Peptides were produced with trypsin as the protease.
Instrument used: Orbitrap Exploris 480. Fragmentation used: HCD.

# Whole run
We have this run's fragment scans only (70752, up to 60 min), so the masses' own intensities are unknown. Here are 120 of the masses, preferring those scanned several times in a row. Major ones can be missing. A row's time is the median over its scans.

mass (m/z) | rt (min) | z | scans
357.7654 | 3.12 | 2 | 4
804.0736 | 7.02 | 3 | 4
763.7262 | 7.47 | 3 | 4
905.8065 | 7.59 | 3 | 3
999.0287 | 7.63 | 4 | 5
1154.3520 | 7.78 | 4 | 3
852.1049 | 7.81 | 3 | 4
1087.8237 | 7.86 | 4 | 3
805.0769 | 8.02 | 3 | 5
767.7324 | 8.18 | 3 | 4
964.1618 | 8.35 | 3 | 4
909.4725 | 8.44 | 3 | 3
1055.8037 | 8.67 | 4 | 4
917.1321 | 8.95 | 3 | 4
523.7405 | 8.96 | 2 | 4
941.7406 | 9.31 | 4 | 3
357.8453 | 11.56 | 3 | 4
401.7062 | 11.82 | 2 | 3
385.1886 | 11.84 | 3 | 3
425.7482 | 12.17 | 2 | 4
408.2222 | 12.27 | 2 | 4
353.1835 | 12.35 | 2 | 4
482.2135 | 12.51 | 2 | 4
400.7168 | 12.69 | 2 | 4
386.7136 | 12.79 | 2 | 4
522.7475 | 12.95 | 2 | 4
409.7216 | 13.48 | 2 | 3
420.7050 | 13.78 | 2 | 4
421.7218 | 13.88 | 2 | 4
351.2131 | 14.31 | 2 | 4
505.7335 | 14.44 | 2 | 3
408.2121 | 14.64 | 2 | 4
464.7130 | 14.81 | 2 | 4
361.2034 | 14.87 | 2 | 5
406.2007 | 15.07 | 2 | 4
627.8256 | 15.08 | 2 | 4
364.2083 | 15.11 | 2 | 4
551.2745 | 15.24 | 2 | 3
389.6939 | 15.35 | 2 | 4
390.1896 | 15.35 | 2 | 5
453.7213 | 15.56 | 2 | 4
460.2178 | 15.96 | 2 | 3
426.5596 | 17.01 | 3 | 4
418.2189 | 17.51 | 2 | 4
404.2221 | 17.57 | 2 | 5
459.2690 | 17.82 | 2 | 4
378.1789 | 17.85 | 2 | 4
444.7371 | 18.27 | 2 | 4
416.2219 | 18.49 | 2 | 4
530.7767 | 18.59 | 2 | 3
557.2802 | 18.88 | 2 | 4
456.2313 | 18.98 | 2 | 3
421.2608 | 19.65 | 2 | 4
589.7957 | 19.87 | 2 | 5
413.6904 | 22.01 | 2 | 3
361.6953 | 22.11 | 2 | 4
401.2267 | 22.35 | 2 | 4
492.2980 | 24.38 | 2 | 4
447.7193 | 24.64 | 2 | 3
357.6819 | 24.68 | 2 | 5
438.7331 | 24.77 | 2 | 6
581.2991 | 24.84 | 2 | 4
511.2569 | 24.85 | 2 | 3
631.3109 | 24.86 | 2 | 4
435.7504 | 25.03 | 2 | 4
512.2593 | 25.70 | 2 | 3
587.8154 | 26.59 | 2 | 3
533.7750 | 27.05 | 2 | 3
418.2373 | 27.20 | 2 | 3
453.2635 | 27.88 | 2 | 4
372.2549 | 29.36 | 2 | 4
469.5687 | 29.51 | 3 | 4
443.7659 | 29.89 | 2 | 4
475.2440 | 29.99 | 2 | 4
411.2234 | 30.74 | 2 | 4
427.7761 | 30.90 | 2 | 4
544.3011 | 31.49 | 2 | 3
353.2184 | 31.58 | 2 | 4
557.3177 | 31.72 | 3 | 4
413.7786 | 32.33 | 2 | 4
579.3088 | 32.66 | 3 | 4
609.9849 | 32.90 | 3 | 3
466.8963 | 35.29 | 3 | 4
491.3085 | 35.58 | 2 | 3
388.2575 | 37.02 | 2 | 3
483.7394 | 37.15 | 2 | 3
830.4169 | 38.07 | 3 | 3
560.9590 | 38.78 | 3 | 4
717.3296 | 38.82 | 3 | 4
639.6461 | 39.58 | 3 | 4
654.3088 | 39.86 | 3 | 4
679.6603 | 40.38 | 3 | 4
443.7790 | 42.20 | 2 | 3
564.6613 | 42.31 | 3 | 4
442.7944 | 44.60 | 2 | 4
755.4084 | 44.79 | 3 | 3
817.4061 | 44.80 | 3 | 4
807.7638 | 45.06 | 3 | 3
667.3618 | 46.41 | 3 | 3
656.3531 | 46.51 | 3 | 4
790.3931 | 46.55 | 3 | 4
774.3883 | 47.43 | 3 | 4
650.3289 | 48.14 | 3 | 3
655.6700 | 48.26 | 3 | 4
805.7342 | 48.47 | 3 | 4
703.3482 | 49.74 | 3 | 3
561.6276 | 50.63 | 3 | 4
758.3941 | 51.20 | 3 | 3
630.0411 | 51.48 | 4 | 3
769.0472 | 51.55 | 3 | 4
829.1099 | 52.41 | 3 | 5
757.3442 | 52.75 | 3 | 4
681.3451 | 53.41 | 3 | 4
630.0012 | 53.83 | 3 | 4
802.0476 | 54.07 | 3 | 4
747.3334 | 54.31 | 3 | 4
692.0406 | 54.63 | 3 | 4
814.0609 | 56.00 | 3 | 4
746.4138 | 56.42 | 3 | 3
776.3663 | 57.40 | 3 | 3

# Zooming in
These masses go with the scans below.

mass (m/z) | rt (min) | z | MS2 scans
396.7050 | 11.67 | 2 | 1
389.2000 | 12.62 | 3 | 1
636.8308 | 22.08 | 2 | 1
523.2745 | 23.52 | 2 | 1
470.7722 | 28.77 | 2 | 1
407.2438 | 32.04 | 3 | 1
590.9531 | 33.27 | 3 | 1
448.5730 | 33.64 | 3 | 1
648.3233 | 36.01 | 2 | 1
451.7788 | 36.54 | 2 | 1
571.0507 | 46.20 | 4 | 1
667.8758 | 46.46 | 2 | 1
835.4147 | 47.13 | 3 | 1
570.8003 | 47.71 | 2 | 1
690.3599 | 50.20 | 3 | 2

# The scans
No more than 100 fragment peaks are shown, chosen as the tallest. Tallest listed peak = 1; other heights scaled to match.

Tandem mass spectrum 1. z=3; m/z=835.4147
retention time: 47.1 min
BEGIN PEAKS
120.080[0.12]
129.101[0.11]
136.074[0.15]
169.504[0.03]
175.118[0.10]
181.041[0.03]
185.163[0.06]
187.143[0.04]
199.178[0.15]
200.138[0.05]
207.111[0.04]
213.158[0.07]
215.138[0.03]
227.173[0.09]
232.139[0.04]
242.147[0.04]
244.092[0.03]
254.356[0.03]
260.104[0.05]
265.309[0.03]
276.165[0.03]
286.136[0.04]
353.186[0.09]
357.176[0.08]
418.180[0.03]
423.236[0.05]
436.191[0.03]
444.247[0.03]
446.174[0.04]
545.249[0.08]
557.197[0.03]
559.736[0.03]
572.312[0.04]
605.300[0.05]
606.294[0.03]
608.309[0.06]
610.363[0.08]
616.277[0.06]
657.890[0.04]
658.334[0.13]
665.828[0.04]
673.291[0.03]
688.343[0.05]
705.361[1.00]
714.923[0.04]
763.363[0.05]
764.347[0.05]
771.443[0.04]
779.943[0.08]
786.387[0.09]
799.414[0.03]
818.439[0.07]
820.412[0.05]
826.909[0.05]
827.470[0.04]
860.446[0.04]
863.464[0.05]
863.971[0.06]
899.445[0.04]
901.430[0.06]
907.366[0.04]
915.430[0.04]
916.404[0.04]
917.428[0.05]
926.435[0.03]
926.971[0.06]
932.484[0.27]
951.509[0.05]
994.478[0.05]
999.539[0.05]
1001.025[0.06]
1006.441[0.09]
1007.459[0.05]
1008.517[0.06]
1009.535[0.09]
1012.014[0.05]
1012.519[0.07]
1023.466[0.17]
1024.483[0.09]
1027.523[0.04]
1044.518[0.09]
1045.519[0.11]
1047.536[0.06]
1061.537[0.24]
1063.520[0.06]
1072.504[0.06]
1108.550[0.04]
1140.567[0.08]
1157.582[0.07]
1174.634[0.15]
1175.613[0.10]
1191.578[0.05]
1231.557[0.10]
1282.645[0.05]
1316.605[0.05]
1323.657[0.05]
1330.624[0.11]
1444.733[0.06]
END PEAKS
Rank 1: SKDDVIQMQGEVLENLPNATFR (confidence 90%)
Peak assignments: 120.080 is imm(F); 175.118 is y1; 185.163 is int(VI-CO); 213.158 is int(VI); 242.147 is int(IQ); 244.092 is int(EN); 260.104 is int(QM); 286.136 is int(GEV); 353.186 is y6++; 357.176 is int(LEN); 423.236 is y3; 545.249 is b5; 608.309 is y5; 616.277 is b11++; 658.334 is b6; 665.828 is b12++; 688.343 is y6-NH3; 705.361 is y6; 786.387 is b7; 818.439 is y7; 899.445 is b8-H2O; 915.430 is y16-NH3++; 917.428 is b8; 932.484 is y8; 1044.518 is y9-NH3; 1045.519 is y9-NH3 isotope; 1061.537 is y9; 1157.582 is y10-NH3; 1174.634 is y10; 1231.557 is b11; 1330.624 is b12

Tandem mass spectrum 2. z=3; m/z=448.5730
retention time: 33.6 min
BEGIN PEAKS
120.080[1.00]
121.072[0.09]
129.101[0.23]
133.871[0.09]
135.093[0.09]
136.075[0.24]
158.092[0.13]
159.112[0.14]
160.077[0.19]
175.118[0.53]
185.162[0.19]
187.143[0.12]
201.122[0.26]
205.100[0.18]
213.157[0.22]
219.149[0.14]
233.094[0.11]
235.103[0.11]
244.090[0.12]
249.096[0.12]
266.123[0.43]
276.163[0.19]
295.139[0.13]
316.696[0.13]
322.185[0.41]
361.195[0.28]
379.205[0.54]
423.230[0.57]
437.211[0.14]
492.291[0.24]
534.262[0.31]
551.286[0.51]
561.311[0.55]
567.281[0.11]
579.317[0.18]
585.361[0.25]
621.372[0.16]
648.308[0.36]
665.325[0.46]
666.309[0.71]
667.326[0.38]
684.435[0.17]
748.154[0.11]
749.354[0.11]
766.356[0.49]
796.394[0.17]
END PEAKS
Rank 1: HQLLSVDQFTR (confidence 99%)
Peak assignments: 120.080 is imm(F); 158.092 is y1-NH3; 175.118 is y1; 201.122 is int(LS); 244.090 is int(DQ); 249.096 is b2-NH3; 266.123 is b2; 276.163 is y2; 361.195 is b3-H2O; 379.205 is b3; 423.230 is y3; 492.291 is b4; 534.262 is y4-NH3; 551.286 is y4; 561.311 is b5-H2O; 579.317 is b5; 648.308 is y5-H2O; 666.309 is y5

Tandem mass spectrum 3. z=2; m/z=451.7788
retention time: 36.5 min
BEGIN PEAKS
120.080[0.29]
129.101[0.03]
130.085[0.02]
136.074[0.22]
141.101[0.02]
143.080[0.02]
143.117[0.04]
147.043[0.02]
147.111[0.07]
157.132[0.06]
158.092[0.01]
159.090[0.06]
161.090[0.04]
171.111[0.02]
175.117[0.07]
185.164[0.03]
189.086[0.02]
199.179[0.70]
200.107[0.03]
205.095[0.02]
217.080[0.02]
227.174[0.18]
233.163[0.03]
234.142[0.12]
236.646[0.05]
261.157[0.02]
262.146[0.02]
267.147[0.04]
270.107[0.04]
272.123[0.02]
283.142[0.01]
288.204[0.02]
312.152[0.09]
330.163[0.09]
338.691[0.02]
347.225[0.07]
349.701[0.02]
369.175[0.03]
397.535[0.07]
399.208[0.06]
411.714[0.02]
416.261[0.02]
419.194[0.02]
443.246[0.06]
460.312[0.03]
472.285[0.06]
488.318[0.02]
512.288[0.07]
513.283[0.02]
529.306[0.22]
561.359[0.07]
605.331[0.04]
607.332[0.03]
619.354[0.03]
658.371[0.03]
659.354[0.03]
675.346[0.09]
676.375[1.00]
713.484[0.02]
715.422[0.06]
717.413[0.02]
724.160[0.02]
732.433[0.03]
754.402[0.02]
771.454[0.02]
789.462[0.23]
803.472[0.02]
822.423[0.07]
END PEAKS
Rank 1: LLDTLLSK (confidence 90%)
Peak assignments: 129.101 is y1-H2O; 130.085 is y1-NH3; 147.111 is y1; 189.086 is int(DT-CO); 199.179 is a2; 217.080 is int(DT); 227.174 is b2; 234.142 is y2; 312.152 is int(LDT-H2O); 330.163 is int(LDT); 338.691 is y6++; 347.225 is y3; 443.246 is b4; 460.312 is y4; 561.359 is y5; 658.371 is y6-H2O; 659.354 is y6-NH3; 676.375 is y6; 771.454 is y7-H2O; 789.462 is y7

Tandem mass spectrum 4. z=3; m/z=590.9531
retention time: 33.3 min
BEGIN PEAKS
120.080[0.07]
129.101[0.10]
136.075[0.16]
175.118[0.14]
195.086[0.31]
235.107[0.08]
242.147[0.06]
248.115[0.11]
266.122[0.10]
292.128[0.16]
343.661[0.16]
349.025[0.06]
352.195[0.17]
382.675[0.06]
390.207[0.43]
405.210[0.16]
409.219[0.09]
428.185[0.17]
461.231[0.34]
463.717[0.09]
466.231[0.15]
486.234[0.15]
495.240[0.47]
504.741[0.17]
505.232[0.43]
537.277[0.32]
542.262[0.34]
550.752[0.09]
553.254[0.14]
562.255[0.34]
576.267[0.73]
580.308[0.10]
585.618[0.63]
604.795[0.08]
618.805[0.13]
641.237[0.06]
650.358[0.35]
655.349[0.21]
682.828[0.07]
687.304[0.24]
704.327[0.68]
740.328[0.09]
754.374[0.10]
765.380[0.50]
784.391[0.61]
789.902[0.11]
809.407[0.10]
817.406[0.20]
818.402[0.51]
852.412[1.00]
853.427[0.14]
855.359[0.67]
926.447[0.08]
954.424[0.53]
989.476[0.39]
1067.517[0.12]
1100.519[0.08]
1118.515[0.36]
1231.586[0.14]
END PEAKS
Rank 1: TLHLDC[Carbamidomethyl]DVLQADGGTR (confidence 99%)
Peak assignments: 175.118 is y1; 343.661 is y7-H2O++; 352.195 is b3; 390.207 is y4; 428.185 is b7++; 505.232 is y5; 576.267 is y6; 580.308 is b5; 687.304 is y7-NH3; 704.327 is y7; 740.328 is b6; 817.406 is y8; 855.359 is b7; 954.424 is b8; 1067.517 is b9

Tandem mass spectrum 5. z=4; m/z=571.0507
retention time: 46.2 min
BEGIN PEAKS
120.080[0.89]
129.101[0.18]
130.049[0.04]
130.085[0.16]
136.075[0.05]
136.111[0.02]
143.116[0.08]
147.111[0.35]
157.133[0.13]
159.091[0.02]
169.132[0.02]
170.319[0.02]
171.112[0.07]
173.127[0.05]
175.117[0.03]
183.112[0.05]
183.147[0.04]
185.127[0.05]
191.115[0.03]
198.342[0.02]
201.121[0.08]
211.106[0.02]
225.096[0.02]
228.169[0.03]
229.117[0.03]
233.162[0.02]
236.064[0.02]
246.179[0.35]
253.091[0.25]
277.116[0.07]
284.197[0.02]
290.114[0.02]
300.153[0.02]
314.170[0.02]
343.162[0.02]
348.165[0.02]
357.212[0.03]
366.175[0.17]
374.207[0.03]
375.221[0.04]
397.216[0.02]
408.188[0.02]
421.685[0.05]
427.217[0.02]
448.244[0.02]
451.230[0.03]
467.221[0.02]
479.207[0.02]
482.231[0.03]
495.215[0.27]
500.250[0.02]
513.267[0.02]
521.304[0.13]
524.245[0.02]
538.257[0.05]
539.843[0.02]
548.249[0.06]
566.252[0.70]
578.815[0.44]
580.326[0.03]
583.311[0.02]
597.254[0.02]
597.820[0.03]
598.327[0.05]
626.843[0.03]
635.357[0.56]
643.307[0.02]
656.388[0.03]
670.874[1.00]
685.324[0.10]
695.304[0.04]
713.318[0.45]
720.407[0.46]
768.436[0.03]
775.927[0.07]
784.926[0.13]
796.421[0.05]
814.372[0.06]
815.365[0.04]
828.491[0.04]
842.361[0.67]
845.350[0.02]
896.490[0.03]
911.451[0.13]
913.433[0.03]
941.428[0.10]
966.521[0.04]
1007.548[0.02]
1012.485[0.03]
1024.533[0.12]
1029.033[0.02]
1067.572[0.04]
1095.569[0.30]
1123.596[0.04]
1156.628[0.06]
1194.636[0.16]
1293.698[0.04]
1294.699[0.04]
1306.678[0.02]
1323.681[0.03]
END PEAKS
Rank 1: DHLEAFEVALDNVRPTVEVK (confidence 99%)
Peak assignments: 120.080 is imm(F); 129.101 is y1-H2O; 130.085 is y1-NH3; 143.116 is int(VA-CO); 147.111 is y1; 157.133 is int(AL-CO); 171.112 is int(VA); 173.127 is int(TV-CO); 183.112 is int(TV-H2O); 185.127 is int(AL); 201.121 is int(TV); 211.106 is int(EV-H2O); 225.096 is a2; 228.169 is y2-H2O; 229.117 is int(EV); 246.179 is y2; 253.091 is b2; 277.116 is int(FE); 284.197 is int(VAL); 300.153 is int(EVA); 314.170 is int(LEA); 348.165 is b3-H2O; 357.212 is y3-H2O; 366.175 is b3; 375.221 is y3; 421.685 is b7++; 427.217 is int(PTVE); 467.221 is a4; 495.215 is b4; 521.304 is y9++; 538.257 is a5; 566.252 is b5; 578.815 is y10++; 626.843 is y11-NH3++; 635.357 is y11++; 670.874 is y12++; 685.324 is a6; 695.304 is b6-H2O; 713.318 is b6; 720.407 is y13++; 775.927 is y14-H2O++; 784.926 is y14++; 814.372 is a7; 828.491 is y7; 842.361 is b7; 913.433 is a8; 941.428 is b8; 1156.628 is y10

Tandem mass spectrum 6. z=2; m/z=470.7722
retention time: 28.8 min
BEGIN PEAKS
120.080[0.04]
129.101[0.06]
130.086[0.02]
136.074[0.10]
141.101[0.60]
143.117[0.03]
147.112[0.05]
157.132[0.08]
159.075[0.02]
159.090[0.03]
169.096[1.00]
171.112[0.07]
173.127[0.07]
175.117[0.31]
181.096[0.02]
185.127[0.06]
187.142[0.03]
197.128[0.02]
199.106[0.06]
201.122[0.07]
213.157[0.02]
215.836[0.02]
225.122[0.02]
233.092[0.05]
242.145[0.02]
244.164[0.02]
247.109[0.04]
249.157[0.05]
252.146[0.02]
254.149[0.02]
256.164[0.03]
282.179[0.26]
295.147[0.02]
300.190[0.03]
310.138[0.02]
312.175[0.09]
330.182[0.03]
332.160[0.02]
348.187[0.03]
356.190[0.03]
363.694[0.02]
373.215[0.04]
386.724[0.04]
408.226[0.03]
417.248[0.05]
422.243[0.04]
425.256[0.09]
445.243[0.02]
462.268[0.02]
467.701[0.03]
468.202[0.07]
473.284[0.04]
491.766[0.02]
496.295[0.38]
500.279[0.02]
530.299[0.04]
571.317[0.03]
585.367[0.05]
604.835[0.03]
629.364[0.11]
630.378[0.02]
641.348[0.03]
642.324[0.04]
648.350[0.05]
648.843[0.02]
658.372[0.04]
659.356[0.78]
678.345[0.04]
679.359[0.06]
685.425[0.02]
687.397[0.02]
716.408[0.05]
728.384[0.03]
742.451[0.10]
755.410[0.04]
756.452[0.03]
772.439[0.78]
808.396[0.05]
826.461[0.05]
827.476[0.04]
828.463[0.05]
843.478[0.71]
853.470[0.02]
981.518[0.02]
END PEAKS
Rank 1: PALYALHR (confidence 99%)
Peak assignments: 136.074 is imm(Y); 141.101 is a2; 157.132 is int(AL-CO); 169.096 is b2; 175.117 is y1; 185.127 is int(AL); 282.179 is b3; 295.147 is y2-NH3; 312.175 is y2; 330.182 is y5++; 348.187 is int(ALY); 386.724 is y6++; 417.248 is a4; 422.243 is y7++; 425.256 is y3; 445.243 is b4; 496.295 is y4; 629.364 is b6; 642.324 is y5-NH3; 659.356 is y5; 755.410 is y6-NH3; 772.439 is y6; 843.478 is y7

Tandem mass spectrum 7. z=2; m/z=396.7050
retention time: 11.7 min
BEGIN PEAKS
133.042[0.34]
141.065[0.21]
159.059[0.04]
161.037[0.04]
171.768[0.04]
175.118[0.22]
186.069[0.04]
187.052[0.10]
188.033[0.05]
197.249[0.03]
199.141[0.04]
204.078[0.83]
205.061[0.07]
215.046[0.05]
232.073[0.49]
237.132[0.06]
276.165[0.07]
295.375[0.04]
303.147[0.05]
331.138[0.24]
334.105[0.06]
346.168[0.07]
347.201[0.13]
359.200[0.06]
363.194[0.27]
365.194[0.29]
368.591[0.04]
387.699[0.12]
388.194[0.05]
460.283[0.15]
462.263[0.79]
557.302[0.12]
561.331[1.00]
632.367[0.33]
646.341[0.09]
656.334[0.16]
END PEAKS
Rank 1: C[Carbamidomethyl]AVVTSR (confidence 99%)
Peak assignments: 133.042 is a1; 175.118 is y1; 199.141 is int(VV); 204.078 is a2; 232.073 is b2; 303.147 is a3; 331.138 is b3; 346.168 is y3-NH3; 363.194 is y3; 387.699 is p-H2O++; 462.263 is y4; 561.331 is y5; 632.367 is y6

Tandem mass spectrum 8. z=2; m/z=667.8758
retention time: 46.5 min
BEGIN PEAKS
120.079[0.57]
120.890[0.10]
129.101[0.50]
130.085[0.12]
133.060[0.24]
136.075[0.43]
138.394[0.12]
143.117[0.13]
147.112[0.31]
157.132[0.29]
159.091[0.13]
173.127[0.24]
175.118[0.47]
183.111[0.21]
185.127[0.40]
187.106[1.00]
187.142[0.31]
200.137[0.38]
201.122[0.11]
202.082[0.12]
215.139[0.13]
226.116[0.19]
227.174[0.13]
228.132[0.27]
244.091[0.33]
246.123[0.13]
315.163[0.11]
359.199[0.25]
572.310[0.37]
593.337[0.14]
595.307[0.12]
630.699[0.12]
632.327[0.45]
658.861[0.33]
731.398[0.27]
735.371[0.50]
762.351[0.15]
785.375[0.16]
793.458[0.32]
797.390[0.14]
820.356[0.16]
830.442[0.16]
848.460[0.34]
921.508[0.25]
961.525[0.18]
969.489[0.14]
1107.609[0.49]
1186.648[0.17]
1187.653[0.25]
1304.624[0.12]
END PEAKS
Rank 1: QVSVQSLIAAYR (confidence 98%)
Peak assignments: 136.075 is imm(Y); 175.118 is y1; 200.137 is a2; 228.132 is b2; 315.163 is b3; 593.337 is y5; 658.861 is p-H2O++; 793.458 is y7; 921.508 is y8; 1107.609 is y10

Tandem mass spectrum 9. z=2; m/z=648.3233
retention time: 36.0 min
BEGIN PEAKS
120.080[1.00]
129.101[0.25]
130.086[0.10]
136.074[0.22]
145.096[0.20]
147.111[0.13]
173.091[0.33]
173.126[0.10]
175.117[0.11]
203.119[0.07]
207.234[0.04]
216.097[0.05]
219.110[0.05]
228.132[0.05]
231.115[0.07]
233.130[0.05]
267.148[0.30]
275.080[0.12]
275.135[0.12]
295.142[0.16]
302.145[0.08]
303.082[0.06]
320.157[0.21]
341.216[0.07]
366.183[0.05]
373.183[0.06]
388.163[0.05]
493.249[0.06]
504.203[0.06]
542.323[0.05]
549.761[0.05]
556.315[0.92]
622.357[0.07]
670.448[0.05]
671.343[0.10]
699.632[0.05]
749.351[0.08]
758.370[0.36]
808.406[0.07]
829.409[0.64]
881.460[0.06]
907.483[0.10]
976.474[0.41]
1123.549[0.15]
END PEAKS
Rank 1: TAFFASDPNLGR (confidence 99%)
Peak assignments: 120.080 is imm(F); 145.096 is a2; 173.091 is b2; 175.117 is y1; 219.110 is int(AF); 228.132 is int(NL); 267.148 is int(FF-CO); 295.142 is int(FF); 302.145 is b3-H2O; 320.157 is b3; 556.315 is y5; 671.343 is y6; 758.370 is y7; 829.409 is y8; 976.474 is y9; 1123.549 is y10

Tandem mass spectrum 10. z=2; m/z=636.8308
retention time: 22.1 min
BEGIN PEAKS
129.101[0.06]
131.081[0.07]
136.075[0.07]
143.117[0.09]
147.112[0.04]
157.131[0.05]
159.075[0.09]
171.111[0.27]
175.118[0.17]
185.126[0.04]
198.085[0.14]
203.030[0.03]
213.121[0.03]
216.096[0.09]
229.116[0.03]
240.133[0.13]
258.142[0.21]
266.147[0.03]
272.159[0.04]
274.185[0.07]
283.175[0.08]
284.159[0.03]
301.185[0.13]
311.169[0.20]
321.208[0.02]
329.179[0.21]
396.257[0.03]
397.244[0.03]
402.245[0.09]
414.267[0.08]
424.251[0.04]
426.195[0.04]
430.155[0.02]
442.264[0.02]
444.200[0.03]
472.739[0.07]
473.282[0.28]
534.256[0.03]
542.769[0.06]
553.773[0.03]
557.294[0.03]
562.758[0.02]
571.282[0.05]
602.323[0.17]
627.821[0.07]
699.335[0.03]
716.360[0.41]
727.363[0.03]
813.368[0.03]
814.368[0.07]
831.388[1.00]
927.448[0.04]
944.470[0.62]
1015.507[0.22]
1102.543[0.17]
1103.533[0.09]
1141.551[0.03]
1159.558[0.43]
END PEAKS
Rank 1: IGSALDNEAQVR (confidence 99%)
Peak assignments: 131.081 is int(SA-CO); 143.117 is a2; 157.131 is int(AL-CO); 159.075 is int(SA); 171.111 is b2; 175.118 is y1; 185.126 is int(AL); 198.085 is int(GSA-H2O); 216.096 is int(GSA); 229.116 is int(LD); 240.133 is b3-H2O; 258.142 is b3; 272.159 is int(SAL); 274.185 is y2; 301.185 is a4; 311.169 is b4-H2O; 329.179 is b4; 402.245 is y3; 414.267 is a5; 424.251 is b5-H2O; 430.155 is int(DNEA); 442.264 is b5; 472.739 is y8++; 473.282 is y4; 542.769 is y10-H2O++; 571.282 is y11-H2O++; 602.323 is y5; 627.821 is p-H2O++; 699.335 is y6-NH3; 716.360 is y6; 814.368 is y7-NH3; 831.388 is y7; 927.448 is y8-NH3; 944.470 is y8; 1015.507 is y9; 1102.543 is y10; 1141.551 is y11-H2O; 1159.558 is y11

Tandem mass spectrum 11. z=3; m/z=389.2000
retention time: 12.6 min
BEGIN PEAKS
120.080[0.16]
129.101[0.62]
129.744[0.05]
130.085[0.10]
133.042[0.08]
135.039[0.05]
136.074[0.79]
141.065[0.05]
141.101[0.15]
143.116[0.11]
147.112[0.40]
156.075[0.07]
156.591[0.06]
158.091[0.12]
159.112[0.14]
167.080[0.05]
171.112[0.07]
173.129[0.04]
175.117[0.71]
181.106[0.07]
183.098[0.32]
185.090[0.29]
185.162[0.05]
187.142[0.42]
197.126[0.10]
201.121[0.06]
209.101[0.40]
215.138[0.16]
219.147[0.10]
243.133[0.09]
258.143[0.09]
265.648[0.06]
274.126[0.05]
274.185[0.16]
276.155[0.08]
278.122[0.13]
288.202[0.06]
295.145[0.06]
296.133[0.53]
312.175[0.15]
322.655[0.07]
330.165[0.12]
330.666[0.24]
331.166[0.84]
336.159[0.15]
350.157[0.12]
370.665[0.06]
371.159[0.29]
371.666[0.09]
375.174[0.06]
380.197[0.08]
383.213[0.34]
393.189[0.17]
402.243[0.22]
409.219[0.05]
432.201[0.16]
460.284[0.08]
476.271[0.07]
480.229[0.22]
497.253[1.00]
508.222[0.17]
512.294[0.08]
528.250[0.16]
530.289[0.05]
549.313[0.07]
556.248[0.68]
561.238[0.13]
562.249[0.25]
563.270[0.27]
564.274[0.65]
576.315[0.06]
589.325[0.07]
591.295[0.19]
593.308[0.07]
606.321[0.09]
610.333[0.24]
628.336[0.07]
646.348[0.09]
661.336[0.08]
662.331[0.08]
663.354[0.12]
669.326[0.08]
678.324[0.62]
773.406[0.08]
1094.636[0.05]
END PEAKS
Rank 1: HASPYINAHR (confidence 99%)
Peak assignments: 136.074 is imm(Y); 156.591 is y2++; 158.091 is y1-NH3; 175.117 is y1; 181.106 is a2; 209.101 is b2; 278.122 is b3-H2O; 295.145 is y2-NH3; 296.133 is b3; 312.175 is y2; 375.174 is b4-H2O; 383.213 is y3; 393.189 is b4; 480.229 is y4-NH3; 497.253 is y4; 528.250 is a5; 556.248 is b5; 593.308 is y5-NH3; 610.333 is y5; 669.326 is b6; 773.406 is y6

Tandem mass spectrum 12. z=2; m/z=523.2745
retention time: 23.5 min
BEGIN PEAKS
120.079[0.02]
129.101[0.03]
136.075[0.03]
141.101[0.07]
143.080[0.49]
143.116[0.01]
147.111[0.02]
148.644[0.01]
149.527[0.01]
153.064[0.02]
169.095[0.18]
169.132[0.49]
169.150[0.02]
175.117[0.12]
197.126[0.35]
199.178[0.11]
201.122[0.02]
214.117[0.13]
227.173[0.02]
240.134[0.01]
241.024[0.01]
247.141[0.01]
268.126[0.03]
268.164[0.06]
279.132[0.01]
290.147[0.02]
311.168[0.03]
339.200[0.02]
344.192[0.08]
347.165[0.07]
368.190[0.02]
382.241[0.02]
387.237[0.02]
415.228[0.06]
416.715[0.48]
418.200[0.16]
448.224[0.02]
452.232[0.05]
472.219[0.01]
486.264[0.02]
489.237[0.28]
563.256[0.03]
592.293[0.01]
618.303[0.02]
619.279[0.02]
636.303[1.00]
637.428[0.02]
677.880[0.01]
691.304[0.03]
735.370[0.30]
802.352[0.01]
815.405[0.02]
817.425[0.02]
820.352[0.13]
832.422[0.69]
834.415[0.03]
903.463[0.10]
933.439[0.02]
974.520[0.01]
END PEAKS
Rank 1: AAAPVFAAGDR (confidence 99%)
Peak assignments: 120.079 is imm(F); 141.101 is int(AP-CO); 143.080 is b2; 169.095 is int(AP); 169.132 is int(PV-CO); 175.117 is y1; 197.126 is int(PV); 214.117 is b3; 240.134 is int(AAP); 247.141 is int(VF); 268.164 is int(APV); 290.147 is int(FAA); 311.168 is b4; 339.200 is int(AAPV); 344.192 is int(PVF); 347.165 is y3; 368.190 is y7++; 415.228 is int(APVF); 416.715 is y8++; 418.200 is y4; 452.232 is y9++; 486.264 is int(PVFAA); 489.237 is y5; 619.279 is y6-NH3; 636.303 is y6; 735.370 is y7; 832.422 is y8; 903.463 is y9

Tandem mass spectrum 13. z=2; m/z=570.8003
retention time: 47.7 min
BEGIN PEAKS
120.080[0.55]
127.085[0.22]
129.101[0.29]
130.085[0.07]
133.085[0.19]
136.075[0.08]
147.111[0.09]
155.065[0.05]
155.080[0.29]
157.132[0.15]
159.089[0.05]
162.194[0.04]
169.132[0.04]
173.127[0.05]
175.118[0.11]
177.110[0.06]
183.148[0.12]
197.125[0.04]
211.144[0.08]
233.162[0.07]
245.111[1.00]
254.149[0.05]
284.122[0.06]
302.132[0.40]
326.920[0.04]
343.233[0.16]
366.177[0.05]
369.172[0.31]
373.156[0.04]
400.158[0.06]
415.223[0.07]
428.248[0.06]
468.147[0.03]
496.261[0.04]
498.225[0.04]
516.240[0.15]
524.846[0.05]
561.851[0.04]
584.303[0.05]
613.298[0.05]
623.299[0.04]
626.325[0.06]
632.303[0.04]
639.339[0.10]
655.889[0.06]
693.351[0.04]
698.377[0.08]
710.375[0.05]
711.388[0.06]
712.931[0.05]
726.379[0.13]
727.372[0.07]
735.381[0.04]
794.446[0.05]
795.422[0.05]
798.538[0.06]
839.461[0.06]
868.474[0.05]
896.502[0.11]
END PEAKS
Rank 1: FPGVDPILGPE (confidence 98%)
Peak assignments: 120.080 is imm(F); 245.111 is y2; 254.149 is int(PGV); 284.122 is y3-H2O; 302.132 is y3; 369.172 is int(PGVD); 415.223 is y4; 498.225 is b5-H2O; 516.240 is b5; 613.298 is b6; 726.379 is b7; 839.461 is b8; 896.502 is b9

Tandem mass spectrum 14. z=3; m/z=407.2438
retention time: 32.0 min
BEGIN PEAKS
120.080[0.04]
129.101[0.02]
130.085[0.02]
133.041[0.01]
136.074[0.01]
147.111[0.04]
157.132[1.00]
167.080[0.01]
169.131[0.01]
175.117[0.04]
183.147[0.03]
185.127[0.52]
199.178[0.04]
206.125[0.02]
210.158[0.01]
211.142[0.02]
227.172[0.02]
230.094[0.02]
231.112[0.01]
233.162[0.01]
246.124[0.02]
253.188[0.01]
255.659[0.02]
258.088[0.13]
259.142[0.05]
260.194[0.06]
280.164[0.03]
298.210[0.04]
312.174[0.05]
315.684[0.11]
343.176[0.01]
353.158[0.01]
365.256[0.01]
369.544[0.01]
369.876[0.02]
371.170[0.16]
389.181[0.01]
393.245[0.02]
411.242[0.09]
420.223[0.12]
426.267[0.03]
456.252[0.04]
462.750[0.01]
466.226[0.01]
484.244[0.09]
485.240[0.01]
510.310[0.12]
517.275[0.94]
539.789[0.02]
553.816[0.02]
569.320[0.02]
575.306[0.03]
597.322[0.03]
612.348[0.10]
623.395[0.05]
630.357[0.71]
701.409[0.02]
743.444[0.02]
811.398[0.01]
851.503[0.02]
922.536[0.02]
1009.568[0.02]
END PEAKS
Rank 1: not identified

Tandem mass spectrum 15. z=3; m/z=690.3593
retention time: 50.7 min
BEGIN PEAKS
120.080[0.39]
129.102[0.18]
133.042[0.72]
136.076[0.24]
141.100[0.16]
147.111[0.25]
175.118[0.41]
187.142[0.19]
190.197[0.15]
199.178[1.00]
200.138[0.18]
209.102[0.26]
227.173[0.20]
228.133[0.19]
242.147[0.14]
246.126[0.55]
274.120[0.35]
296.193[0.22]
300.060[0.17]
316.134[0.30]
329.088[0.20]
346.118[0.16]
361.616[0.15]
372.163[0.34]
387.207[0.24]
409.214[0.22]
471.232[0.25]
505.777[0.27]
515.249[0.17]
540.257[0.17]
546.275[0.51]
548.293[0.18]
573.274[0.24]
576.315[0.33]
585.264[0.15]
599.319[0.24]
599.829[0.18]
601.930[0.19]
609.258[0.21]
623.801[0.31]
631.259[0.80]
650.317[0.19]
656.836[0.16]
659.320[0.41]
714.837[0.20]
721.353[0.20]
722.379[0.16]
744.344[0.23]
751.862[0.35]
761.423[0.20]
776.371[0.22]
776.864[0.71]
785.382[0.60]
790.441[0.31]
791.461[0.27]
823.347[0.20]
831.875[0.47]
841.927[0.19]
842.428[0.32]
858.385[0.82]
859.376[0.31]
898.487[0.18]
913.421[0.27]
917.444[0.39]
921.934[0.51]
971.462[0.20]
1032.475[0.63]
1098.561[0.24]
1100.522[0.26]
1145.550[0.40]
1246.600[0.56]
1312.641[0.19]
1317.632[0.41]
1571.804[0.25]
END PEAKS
Rank 1: none found

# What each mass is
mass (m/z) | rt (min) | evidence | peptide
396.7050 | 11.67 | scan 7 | C[Carbamidomethyl]AVVTSR
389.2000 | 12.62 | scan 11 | HASPYINAHR
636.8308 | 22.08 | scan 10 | IGSALDNEAQVR
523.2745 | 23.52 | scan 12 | AAAPVFAAGDR
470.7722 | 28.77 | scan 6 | PALYALHR
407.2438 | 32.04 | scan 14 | no label
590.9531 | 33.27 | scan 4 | TLHLDC[Carbamidomethyl]DVLQADGGTR
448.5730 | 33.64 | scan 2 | HQLLSVDQFTR
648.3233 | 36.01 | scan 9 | TAFFASDPNLGR
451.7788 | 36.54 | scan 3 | LLDTLLSK
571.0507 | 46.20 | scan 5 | DHLEAFEVALDNVRPTVEVK
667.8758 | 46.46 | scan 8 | QVSVQSLIAAYR
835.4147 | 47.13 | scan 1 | SKDDVIQMQGEVLENLPNATFR
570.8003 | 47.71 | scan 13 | FPGVDPILGPE
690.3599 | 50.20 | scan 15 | no label